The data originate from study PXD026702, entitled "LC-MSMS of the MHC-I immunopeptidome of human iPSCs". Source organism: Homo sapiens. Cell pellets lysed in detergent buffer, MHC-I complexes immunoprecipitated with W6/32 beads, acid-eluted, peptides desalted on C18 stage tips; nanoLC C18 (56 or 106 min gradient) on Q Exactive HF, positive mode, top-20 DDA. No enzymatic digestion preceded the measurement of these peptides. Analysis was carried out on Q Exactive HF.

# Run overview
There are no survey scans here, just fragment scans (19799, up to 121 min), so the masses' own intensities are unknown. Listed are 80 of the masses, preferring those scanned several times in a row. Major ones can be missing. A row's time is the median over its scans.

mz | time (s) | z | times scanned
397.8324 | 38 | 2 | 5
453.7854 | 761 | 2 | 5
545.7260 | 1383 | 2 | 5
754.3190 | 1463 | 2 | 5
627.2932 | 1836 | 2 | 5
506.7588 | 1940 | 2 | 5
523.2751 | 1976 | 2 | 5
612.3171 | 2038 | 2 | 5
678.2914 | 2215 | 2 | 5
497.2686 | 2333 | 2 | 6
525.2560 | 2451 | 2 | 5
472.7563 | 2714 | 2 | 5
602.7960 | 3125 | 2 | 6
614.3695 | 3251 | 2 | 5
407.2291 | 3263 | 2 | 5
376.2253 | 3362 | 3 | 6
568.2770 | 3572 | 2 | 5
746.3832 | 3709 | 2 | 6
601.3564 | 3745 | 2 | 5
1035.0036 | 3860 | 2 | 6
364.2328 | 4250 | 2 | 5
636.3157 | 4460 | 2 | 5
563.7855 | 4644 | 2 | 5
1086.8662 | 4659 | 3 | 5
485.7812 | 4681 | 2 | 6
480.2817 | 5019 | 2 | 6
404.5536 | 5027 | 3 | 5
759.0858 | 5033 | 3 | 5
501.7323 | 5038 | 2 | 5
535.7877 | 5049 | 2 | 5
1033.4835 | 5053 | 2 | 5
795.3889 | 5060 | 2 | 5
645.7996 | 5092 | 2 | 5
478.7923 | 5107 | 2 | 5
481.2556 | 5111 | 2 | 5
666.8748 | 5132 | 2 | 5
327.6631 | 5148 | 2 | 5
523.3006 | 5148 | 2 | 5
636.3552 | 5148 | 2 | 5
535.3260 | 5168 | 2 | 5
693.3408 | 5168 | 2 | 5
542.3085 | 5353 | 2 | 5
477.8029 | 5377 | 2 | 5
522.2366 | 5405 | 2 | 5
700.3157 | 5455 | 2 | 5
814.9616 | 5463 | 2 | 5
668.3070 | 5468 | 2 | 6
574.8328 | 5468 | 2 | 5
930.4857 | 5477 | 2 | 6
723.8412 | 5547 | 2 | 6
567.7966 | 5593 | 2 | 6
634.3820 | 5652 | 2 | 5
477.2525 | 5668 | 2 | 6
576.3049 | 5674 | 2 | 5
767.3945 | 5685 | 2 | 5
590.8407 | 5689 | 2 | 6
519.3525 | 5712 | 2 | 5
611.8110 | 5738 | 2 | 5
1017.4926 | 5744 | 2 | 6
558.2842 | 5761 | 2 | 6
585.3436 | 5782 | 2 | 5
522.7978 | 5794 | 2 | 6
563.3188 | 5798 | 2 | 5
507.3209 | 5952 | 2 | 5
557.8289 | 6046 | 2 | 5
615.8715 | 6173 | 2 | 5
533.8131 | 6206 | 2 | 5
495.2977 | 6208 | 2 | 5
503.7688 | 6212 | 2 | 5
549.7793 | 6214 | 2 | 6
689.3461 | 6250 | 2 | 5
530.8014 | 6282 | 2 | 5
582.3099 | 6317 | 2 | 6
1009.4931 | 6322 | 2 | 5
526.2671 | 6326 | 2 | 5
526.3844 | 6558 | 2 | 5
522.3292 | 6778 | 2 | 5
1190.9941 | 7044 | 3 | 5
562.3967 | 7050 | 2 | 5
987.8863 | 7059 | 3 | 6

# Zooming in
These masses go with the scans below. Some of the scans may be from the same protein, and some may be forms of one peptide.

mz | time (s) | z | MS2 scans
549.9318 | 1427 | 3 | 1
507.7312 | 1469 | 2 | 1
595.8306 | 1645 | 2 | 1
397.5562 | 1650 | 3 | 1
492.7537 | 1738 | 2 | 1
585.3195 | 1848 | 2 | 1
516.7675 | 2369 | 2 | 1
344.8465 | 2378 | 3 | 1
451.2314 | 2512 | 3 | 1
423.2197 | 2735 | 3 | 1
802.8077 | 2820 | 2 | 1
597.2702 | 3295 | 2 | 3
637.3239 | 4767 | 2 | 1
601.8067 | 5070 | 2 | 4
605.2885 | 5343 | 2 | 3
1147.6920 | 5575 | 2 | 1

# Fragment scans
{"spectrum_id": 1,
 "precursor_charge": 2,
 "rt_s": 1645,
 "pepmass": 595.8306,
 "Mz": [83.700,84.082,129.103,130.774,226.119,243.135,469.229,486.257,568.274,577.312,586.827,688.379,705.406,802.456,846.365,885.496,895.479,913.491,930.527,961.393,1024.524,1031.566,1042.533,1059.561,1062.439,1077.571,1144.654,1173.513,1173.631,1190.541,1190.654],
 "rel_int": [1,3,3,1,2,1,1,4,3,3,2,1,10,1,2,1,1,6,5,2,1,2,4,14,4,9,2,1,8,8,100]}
First choice: RKYEKPQEL
Match confidence: 0.99
Source protein: Lysine-specific demethylase 2B (KDM2B, Q8NHM5)
Fragment matches:
imm(K-17): 84.08
y2-18: 243.14
y4-17: 469.23
y4: 486.26
b4: 577.31
p-18^2+: 586.83
b5-17: 688.38
b5: 705.41
b6: 802.46
b7-17: 913.49
b7: 930.53
a8: 1031.57
b8-17: 1042.53
b8: 1059.56
p: 1190.65
Probably co-isolated: KTDYDTREY (2+), giving y4 568.27, y6 846.37, y7 961.39, y8 1062.44

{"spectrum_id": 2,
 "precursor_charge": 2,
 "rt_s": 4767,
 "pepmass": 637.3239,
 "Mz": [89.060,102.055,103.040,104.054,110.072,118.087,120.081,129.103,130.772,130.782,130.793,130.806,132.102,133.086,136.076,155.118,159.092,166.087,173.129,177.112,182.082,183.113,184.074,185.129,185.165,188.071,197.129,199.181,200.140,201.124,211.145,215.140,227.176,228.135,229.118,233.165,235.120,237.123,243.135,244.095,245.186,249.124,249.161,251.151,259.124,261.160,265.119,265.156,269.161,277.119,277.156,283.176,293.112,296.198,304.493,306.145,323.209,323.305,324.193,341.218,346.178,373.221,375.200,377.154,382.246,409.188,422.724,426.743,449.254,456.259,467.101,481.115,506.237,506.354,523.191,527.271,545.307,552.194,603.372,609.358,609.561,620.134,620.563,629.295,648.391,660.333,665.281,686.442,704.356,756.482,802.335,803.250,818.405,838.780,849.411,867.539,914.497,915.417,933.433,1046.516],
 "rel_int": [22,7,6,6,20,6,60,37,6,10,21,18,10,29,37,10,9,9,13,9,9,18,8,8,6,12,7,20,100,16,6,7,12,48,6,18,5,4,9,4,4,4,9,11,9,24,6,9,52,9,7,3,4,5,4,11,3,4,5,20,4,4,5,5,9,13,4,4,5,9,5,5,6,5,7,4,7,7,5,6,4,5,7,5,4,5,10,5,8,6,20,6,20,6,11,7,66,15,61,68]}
First choice: NLIDSADYIHL
Match confidence: 0.99
Source protein: Glycogenin-2 (GYG2, O15488)
Fragment matches:
imm(H): 110.07
y1: 132.10
imm(Y): 136.08
a2: 200.14
b2: 228.14
y2-18: 251.15
y2: 269.16
b3-18: 323.21
b3-17: 324.19
b3: 341.22
y3: 382.25
y4: 545.31
y5: 660.33
y7: 818.41
y8-18: 915.42
y8: 933.43
y9: 1046.52

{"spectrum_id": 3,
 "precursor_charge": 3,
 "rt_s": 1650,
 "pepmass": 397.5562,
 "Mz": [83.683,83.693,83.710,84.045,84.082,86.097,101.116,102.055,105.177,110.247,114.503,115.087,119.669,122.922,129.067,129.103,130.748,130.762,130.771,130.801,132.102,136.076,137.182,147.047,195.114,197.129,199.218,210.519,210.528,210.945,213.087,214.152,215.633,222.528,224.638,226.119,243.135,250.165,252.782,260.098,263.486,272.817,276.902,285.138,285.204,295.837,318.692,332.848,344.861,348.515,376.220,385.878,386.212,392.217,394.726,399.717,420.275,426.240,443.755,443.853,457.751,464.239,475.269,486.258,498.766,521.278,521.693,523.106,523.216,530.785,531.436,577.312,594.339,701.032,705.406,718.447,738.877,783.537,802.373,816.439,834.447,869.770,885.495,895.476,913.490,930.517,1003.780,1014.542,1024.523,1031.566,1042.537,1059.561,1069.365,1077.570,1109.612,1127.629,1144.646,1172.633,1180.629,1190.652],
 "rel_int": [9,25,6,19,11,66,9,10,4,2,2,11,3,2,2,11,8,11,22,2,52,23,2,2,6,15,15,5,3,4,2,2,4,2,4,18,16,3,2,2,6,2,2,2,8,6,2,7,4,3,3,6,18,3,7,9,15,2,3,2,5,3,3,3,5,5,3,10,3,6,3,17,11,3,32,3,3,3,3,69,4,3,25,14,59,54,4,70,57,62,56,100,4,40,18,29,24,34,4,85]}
The same neutral mass as scan 1, in a different charge state and at about the same time. Recurring here: scan 1's b4, b5, b7, b8 and y4.
First choice: RKYEKPQEL
Match confidence: 0.98
Source protein: Lysine-specific demethylase 2B (KDM2B, Q8NHM5)
Fragment matches:
imm(E-18): 84.05
imm(K-17): 84.08
imm(L/I): 86.10
imm(E): 102.06
y1: 132.10
imm(Y): 136.08
b3-18^2+: 215.63
b3^2+: 224.64
y2-18: 243.14
b2: 285.20
a3: 420.28
y4: 486.26
b8-18^2+: 521.28
b4: 577.31
b5: 705.41
b7-17: 913.49
b7: 930.52
a8: 1031.57
b8-17: 1042.54
b8: 1059.56
p: 1190.65

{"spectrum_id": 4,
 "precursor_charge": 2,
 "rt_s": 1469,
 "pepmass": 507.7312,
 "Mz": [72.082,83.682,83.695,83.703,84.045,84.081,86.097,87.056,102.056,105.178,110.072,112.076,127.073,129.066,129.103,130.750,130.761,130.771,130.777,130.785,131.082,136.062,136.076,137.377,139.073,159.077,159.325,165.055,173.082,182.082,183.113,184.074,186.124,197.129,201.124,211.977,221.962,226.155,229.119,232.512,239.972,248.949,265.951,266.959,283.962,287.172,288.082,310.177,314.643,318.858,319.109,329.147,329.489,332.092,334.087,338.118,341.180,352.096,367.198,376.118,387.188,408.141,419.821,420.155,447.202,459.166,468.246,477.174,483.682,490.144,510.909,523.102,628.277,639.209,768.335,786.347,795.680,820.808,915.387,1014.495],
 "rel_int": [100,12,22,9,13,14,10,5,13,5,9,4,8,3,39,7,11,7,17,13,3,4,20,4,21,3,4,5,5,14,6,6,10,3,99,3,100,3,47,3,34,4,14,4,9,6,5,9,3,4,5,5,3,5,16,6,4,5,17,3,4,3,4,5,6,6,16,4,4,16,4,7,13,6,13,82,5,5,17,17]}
First choice: VEGTC[Carbamidomethyl]TGKY
Match confidence: 0.99
Source protein: DNA-directed RNA polymerase II subunit RPB7 (POLR2G, P62487)
Fragment matches:
imm(V): 72.08
imm(E-18): 84.05
imm(K-17): 84.08
imm(E): 102.06
GT-28 internal: 131.08
imm(Y): 136.08
GT internal: 159.08
y1: 182.08
GK internal: 186.12
a2: 201.12
b2: 229.12
TGK internal: 287.17
y2: 310.18
y5^2+: 314.64
GTC[Carbamidomethyl] internal: 319.11
y3: 367.20
b4: 387.19
GTC[Carbamidomethyl]T internal: 420.16
C[Carbamidomethyl]TGK internal: 447.20
y4: 468.25
y5: 628.28
y7-18: 768.34
y7: 786.35
y8: 915.39

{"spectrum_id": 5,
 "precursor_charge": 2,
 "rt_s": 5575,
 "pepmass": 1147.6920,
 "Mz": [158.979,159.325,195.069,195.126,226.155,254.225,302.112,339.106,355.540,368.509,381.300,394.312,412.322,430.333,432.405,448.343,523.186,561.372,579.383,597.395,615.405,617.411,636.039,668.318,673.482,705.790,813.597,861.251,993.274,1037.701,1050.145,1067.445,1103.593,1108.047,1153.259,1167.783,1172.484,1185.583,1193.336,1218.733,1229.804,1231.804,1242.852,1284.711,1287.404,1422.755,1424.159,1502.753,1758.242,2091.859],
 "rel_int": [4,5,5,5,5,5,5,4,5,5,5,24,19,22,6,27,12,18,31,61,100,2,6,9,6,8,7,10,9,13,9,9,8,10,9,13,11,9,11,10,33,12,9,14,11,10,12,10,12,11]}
First choice: none found

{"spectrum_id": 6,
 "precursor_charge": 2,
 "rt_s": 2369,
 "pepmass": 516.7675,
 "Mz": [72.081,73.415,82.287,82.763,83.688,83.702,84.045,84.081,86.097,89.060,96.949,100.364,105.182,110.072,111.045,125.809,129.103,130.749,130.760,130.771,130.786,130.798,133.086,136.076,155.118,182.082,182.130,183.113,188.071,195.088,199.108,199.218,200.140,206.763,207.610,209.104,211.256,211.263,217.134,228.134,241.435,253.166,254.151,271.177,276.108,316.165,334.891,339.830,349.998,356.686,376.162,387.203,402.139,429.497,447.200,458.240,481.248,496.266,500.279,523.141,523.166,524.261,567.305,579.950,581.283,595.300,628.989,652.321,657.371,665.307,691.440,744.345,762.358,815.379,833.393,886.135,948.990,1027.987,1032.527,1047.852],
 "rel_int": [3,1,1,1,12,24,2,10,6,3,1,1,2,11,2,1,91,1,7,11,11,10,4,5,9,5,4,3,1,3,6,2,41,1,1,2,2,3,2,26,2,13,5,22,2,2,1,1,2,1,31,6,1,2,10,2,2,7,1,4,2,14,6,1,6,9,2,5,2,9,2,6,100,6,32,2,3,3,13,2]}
First choice: AKAPFAAHGY
Match confidence: 0.99
Source protein: Proteasome subunit beta type-2 (PSMB2, P49721)
Fragment matches:
imm(K-17): 84.08
imm(H): 110.07
imm(Y): 136.08
y1: 182.08
b2-18: 182.13
b2-17: 183.11
HG internal: 195.09
b2: 200.14
AH internal: 209.10
b3-18: 253.17
b3-17: 254.15
b3: 271.18
APF internal: 316.17
y3: 376.16
APFA internal: 387.20
y4: 447.20
y9^2+: 481.25
PFAAH internal: 524.26
PFAAHG internal: 581.28
b7: 657.37
y6: 665.31
y7: 762.36
y8: 833.39
p: 1032.53

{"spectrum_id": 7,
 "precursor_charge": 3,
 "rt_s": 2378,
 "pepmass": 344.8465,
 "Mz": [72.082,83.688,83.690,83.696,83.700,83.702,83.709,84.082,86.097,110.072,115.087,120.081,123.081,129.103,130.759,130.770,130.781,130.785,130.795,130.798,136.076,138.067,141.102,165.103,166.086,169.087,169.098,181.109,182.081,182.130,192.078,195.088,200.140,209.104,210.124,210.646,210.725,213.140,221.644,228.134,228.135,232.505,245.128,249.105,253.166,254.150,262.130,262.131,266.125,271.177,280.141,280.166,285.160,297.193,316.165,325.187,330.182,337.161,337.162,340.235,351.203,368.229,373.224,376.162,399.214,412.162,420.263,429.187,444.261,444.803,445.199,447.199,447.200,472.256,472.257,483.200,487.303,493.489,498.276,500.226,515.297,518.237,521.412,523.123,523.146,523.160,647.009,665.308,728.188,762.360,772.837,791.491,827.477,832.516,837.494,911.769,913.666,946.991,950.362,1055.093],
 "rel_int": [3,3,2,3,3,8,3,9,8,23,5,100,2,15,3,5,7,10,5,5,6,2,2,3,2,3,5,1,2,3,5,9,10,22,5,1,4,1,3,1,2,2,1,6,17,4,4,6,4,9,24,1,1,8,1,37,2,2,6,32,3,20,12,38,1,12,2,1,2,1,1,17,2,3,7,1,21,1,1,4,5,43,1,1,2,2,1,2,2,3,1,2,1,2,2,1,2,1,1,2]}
The same neutral mass as scan 6, in a different charge state and at about the same time. The peaks in common include that scan's b2, b3, y1, y3, y4, y6 and y7.
First choice: AKAPFAAHGY
Match confidence: 0.99
Source protein: Proteasome subunit beta type-2 (PSMB2, P49721)
Fragment matches:
imm(K-17): 84.08
imm(H): 110.07
imm(F): 120.08
imm(Y): 136.08
AP-28 internal: 141.10
AP internal: 169.10
AH-28 internal: 181.11
y1: 182.08
b2-18: 182.13
HG internal: 195.09
b2: 200.14
AH internal: 209.10
PF internal: 245.13
b3-18: 253.17
b3-17: 254.15
AHG internal: 266.13
b3: 271.18
AAH internal: 280.14
b6-17^2+: 285.16
KAP internal: 297.19
APF internal: 316.17
AAHG internal: 337.16
a4: 340.24
b4-17: 351.20
b4: 368.23
y3: 376.16
y4-18: 429.19
KAPF internal: 444.26
y4: 447.20
a5: 487.30
b5-17: 498.28
b5: 515.30
y5: 518.24
y6: 665.31
y7: 762.36

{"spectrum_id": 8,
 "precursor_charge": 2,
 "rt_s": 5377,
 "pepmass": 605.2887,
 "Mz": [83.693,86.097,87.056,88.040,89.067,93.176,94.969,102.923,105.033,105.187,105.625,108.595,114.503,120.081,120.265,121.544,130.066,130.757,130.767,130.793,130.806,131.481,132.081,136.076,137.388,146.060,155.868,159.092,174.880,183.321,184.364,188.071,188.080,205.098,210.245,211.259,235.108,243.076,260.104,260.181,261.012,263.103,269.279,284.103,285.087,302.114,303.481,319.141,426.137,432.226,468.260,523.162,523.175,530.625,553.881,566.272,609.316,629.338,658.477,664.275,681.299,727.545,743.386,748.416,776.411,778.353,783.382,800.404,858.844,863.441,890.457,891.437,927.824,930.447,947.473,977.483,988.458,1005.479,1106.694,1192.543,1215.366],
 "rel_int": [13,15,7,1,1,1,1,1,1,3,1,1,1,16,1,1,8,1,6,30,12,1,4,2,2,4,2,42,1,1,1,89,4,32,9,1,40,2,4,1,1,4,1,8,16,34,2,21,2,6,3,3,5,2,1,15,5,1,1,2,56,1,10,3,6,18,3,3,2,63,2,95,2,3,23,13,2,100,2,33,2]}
First choice: DFFRDPLNW
Match confidence: 0.99
Source protein: Elongator complex protein 5 (ELP5, Q8TE02)
Fragment matches:
imm(L/I): 86.10
imm(N): 87.06
a1: 88.04
imm(F): 120.08
imm(W): 159.09
y1: 205.10
a2: 235.11
b2: 263.10
y2-17: 302.11
y2: 319.14
y3: 432.23
b4: 566.27
b5-17: 664.28
b5: 681.30
b6: 778.35
y6-17: 783.38
y6: 800.40
a7: 863.44
b7: 891.44
y7-17: 930.45
y7: 947.47
a8: 977.48
b8-17: 988.46
b8: 1005.48

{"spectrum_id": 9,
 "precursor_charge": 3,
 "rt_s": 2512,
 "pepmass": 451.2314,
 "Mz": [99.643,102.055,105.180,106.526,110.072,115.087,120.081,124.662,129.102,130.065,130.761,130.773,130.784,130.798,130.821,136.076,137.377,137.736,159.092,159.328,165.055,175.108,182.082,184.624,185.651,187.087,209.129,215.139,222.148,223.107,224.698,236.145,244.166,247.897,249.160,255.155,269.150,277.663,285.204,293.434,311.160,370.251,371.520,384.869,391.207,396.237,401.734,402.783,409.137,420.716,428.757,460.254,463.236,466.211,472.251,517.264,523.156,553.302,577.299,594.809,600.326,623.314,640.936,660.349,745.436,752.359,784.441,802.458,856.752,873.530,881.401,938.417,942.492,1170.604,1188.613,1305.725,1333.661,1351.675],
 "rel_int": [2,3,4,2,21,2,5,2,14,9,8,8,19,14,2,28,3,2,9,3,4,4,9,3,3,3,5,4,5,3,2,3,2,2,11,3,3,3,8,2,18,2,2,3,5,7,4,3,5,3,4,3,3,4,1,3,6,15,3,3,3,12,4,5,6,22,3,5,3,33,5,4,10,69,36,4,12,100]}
First choice: RKWEEGRIDY
Match confidence: 0.99
Source protein: Glycogenin-2 (GYG2, O15488)
Fragment matches:
imm(E): 102.06
imm(Y): 136.08
imm(W): 159.09
y1: 182.08
b3^2+: 236.15
b2: 285.20
b7-17^2+: 463.24
b4: 600.33
y5: 623.31
y6: 752.36
y7: 881.40
b7: 942.49
b9: 1170.60
p: 1351.68

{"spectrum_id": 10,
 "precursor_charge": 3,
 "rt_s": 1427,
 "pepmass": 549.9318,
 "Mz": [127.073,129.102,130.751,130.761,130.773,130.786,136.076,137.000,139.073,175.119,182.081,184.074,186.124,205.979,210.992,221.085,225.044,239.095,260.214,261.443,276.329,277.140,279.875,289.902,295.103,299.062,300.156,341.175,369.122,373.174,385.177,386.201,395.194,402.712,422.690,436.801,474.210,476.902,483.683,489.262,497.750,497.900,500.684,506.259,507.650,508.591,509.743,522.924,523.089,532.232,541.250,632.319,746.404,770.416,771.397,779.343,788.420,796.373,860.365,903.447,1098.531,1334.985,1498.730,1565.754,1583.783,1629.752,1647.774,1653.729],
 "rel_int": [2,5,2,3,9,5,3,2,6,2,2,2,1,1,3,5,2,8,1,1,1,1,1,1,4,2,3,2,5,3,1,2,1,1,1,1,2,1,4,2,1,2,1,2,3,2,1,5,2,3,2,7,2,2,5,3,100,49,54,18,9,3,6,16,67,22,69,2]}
First choice: [Acetyl]-M[Oxidation]QRRDDPAARMSR
Match confidence: 0.90
Source protein: KH domain-containing, RNA-binding, signal transduction-associated protein 1 (KHDRBS1, Q07666)
Fragment matches:
y1: 175.12
b5^2+: 373.17
y7-17^2+: 386.20
b3: 474.21
y9^2+: 509.74
b9-18^2+: 541.25
y7-18: 770.42
y7-17: 771.40
y7: 788.42
b6-64: 796.37
b6: 860.37
y8: 903.45
p: 1647.77

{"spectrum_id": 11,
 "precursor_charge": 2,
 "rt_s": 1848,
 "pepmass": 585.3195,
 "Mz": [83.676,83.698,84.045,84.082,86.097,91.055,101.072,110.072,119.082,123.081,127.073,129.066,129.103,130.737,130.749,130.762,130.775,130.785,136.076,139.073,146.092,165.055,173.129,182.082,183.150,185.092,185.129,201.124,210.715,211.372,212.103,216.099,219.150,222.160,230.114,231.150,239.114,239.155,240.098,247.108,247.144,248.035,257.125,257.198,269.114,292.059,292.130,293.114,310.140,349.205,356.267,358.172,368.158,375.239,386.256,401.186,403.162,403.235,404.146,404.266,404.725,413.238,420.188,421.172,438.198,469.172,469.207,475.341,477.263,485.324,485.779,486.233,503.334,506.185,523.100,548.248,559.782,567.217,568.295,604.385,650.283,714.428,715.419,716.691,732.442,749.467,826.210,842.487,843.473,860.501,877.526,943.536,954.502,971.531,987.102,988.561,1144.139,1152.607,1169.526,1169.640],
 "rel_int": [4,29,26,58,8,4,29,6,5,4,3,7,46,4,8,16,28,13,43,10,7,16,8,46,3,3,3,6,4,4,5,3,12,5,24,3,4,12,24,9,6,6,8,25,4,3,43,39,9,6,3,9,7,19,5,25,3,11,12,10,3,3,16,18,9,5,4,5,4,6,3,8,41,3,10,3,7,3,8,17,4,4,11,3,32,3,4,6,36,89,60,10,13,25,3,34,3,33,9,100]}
First choice: KKFVTQQQY
Match confidence: 0.99
Source protein: E3 SUMO-protein ligase ZNF451 (ZNF451, Q9Y4E5)
Fragment matches:
imm(Q-17): 84.05
imm(K-17): 84.08
imm(Q): 101.07
imm(Y): 136.08
y1: 182.08
b2: 257.20
y2-18: 292.13
y2-17: 293.11
y2: 310.14
TQQ internal: 358.17
KFV internal: 375.24
b3-18: 386.26
b3: 404.27
y3-18: 420.19
y3-17: 421.17
y3: 438.20
a4: 475.34
b4-18: 485.32
b8-18^2+: 485.78
TQQQ internal: 486.23
b4: 503.33
y4-18: 548.25
b5: 604.39
y5-17: 650.28
b6-18: 714.43
b6-17: 715.42
b6: 732.44
b7-18: 842.49
b7-17: 843.47
b7: 860.50
b8-17: 971.53
b8: 988.56
p: 1169.64

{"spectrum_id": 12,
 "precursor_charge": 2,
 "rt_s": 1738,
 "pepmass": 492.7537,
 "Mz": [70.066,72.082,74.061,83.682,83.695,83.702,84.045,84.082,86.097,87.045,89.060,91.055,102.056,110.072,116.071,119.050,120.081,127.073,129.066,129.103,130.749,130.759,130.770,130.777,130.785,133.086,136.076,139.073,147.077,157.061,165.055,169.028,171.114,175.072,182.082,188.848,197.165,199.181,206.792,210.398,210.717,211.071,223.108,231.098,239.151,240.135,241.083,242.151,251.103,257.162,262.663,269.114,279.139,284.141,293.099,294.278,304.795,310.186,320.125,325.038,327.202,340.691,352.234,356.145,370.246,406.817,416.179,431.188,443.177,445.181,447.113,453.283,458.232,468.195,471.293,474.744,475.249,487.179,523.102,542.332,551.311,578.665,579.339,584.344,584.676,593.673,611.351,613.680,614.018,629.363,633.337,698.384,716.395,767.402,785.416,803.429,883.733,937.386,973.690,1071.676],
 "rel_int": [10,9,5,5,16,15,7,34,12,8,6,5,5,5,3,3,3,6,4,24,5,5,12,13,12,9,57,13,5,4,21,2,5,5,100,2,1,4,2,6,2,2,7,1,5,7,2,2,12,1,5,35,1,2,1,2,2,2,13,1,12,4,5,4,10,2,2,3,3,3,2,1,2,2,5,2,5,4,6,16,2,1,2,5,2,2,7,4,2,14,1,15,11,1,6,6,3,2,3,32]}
First choice: KQITASSSY
Match confidence: 0.99
Source protein: Lactadherin (MFGE8, Q08431)
Fragment matches:
imm(T): 74.06
imm(Q-17): 84.05
imm(K-17): 84.08
imm(L/I): 86.10
imm(Y): 136.08
SS-28 internal: 147.08
SS-18 internal: 157.06
SS internal: 175.07
y1: 182.08
b2-18: 239.15
b2-17: 240.14
QI internal: 242.15
y2-18: 251.10
b2: 257.16
b5-18^2+: 262.66
y2: 269.11
b3-18: 352.23
y3: 356.15
b3: 370.25
y4: 443.18
b4-18: 453.28
b4: 471.29
b5: 542.33
b6-18: 611.35
b6: 629.36
b7-18: 698.38
b7: 716.40
b8-18: 785.42
b8: 803.43

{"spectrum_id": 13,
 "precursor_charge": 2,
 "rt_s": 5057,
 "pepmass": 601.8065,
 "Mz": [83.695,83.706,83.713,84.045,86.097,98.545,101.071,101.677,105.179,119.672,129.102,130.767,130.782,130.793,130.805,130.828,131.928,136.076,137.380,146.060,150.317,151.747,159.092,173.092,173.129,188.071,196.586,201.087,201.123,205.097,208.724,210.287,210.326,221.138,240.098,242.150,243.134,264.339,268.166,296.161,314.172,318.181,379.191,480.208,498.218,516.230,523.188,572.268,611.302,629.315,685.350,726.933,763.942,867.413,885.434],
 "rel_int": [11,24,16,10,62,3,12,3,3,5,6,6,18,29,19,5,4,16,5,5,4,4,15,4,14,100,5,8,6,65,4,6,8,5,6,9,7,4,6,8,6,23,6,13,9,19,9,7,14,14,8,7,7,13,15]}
First choice: EAISDLQQLW
Match confidence: 0.99
Source protein: Signal recognition particle subunit SRP72 (SRP72, O76094)
Fragment matches:
imm(E-18): 84.05
imm(L/I): 86.10
imm(Q): 101.07
imm(W): 159.09
a2: 173.09
b2: 201.09
y1: 205.10
b3-18: 296.16
b3: 314.17
y2: 318.18
b5-18: 498.22
b5: 516.23
b6-18: 611.30
b6: 629.32
b8: 885.43

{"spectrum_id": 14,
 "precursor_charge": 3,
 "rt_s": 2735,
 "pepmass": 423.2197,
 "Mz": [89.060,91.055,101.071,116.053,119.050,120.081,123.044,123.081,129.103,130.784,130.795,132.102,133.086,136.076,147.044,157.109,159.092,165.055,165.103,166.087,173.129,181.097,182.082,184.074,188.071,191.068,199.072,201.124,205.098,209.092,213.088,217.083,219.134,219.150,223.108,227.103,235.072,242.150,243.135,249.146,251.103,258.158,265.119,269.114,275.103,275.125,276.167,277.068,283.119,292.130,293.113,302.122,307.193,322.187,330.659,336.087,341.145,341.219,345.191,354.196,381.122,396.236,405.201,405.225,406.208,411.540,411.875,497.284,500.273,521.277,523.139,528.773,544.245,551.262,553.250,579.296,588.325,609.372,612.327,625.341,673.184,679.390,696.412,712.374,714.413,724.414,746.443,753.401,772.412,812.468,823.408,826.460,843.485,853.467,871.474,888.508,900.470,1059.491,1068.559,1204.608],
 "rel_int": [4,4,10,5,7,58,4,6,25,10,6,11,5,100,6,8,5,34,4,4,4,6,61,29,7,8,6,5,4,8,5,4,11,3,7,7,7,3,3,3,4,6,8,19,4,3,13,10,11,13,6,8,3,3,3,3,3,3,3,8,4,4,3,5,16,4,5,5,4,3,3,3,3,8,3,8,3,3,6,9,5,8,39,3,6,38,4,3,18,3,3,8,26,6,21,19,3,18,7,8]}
First choice: RKPDQVFQSY
Match confidence: 0.99
Source protein: Ubiquitin carboxyl-terminal hydrolase 47 (USP47, Q96K76)
Fragment matches:
imm(Q): 101.07
imm(F): 120.08
imm(Y): 136.08
y1: 182.08
b4^2+: 249.15
y2-18: 251.10
y2: 269.11
PDQ internal: 341.15
b6-17^2+: 354.20
b4: 497.28
b8^2+: 500.27
y4: 544.25
b5: 625.34
a6: 696.41
b6: 724.41
a7: 843.49
b7-18: 853.47
b7: 871.47
b9-18: 1068.56

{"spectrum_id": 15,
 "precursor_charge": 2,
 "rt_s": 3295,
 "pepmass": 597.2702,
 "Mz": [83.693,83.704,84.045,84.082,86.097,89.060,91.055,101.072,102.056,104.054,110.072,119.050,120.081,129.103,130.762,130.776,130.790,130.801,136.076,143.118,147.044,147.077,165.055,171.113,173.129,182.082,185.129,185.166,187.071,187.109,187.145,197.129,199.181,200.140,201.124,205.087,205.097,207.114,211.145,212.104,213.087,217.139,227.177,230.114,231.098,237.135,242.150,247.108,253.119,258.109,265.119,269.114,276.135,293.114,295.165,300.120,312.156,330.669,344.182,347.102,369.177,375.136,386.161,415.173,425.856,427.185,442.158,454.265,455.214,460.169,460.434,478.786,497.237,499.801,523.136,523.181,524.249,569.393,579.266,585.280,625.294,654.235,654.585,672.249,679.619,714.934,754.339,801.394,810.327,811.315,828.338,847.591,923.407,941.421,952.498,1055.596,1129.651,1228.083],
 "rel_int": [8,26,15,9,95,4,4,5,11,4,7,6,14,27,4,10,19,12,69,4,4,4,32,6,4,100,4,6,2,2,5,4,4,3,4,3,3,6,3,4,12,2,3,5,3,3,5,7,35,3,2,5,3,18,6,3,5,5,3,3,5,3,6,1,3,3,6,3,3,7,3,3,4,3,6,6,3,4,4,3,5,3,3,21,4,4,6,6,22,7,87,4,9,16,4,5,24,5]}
First choice: QTDDPDVGLAY
Match confidence: 0.99
Source protein: Collagen alpha-1(XVIII) chain (COL18A1, P39060)
Fragment matches:
imm(Q-17): 84.05
imm(L/I): 86.10
a1: 101.07
imm(Y): 136.08
GL-28 internal: 143.12
GL internal: 171.11
y1: 182.08
LA internal: 185.13
b2-18: 212.10
b2-17: 213.09
b2: 230.11
GLA internal: 242.15
y2: 253.12
PDV internal: 312.16
PDVG internal: 369.18
DPDV internal: 427.19
b4-18: 442.16
b4: 460.17
b6-18: 654.24
b6: 672.25
b8-18: 810.33
b8-17: 811.32
b8: 828.34
b9-18: 923.41
b9: 941.42

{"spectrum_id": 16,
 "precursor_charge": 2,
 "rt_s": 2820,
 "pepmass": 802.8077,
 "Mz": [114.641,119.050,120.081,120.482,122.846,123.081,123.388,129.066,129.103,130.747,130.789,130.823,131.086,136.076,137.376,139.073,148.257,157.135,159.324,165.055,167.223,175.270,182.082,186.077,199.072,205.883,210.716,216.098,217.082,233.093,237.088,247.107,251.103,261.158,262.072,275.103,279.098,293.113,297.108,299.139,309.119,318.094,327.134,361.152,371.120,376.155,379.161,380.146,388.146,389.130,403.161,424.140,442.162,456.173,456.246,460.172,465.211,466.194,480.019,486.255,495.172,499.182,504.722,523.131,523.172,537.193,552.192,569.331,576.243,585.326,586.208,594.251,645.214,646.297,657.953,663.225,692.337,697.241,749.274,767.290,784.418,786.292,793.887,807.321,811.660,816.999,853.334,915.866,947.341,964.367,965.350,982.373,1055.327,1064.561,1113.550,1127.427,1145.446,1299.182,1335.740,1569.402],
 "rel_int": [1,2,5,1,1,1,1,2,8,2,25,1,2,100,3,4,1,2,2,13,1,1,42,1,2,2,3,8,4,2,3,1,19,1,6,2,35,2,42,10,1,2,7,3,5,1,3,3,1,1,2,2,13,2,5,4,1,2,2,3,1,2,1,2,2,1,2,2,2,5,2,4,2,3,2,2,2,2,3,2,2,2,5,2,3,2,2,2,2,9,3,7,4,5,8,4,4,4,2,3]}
First choice: YSQSQGDSEYYDY
Match confidence: 0.99
Source protein: KH domain-containing, RNA-binding, signal transduction-associated protein 1 (KHDRBS1, Q07666)
Fragment matches:
imm(Y): 136.08
y1: 182.08
SE-18 internal: 199.07
SQ internal: 216.10
SE internal: 217.08
b2-18: 233.09
b2: 251.10
EY-18 internal: 275.10
y2-18: 279.10
EY internal: 293.11
y2: 297.11
YY-28 internal: 299.14
YY internal: 327.13
b3-18: 361.15
b3: 379.16
SEY internal: 380.15
SQGD internal: 388.15
GDSE internal: 389.13
y3-18: 442.16
y3: 460.17
b4: 466.19
DSEY internal: 495.17
b5-18: 576.24
b5: 594.25
b7-17: 749.27
b8: 853.33
b9-18: 964.37
b9-17: 965.35
b9: 982.37
b10-18: 1127.43
b10: 1145.45

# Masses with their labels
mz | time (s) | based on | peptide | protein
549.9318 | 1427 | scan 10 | [Acetyl]-M[Oxidation]QRRDDPAARMSR | KHDRBS1
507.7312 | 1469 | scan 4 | VEGTC[Carbamidomethyl]TGKY | POLR2G
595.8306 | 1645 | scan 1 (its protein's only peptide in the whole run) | RKYEKPQEL | KDM2B (rests on one peptide)
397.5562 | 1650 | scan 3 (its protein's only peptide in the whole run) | RKYEKPQEL | KDM2B (rests on one peptide)
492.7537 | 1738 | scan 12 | KQITASSSY | MFGE8
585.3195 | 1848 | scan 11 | KKFVTQQQY | ZNF451
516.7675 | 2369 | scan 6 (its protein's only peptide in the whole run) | AKAPFAAHGY | PSMB2 (rests on one peptide)
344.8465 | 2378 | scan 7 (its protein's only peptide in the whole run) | AKAPFAAHGY | PSMB2 (rests on one peptide)
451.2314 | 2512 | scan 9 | RKWEEGRIDY | GYG2
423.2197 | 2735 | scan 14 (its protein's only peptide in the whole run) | RKPDQVFQSY | USP47 (rests on one peptide)
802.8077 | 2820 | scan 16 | YSQSQGDSEYYDY | KHDRBS1
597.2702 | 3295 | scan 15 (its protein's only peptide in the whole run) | QTDDPDVGLAY | COL18A1 (rests on one peptide)
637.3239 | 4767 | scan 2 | NLIDSADYIHL | GYG2
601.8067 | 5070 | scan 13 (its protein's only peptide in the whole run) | EAISDLQQLW | SRP72 (rests on one peptide)
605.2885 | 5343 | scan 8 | DFFRDPLNW | ELP5
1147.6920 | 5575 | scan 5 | unknown | -

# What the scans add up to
- Scans 2 and 9: 2 peptides of Glycogenin-2 (GYG2, O15488). These scans cover residues 95-105 and 474-483 of its 501 residues.
- Scans 10 and 16: 2 peptides of KH domain-containing, RNA-binding, signal transduction-associated protein 1 (KHDRBS1, Q07666). These scans cover residues 1-13 and 387-399 of its 443 residues.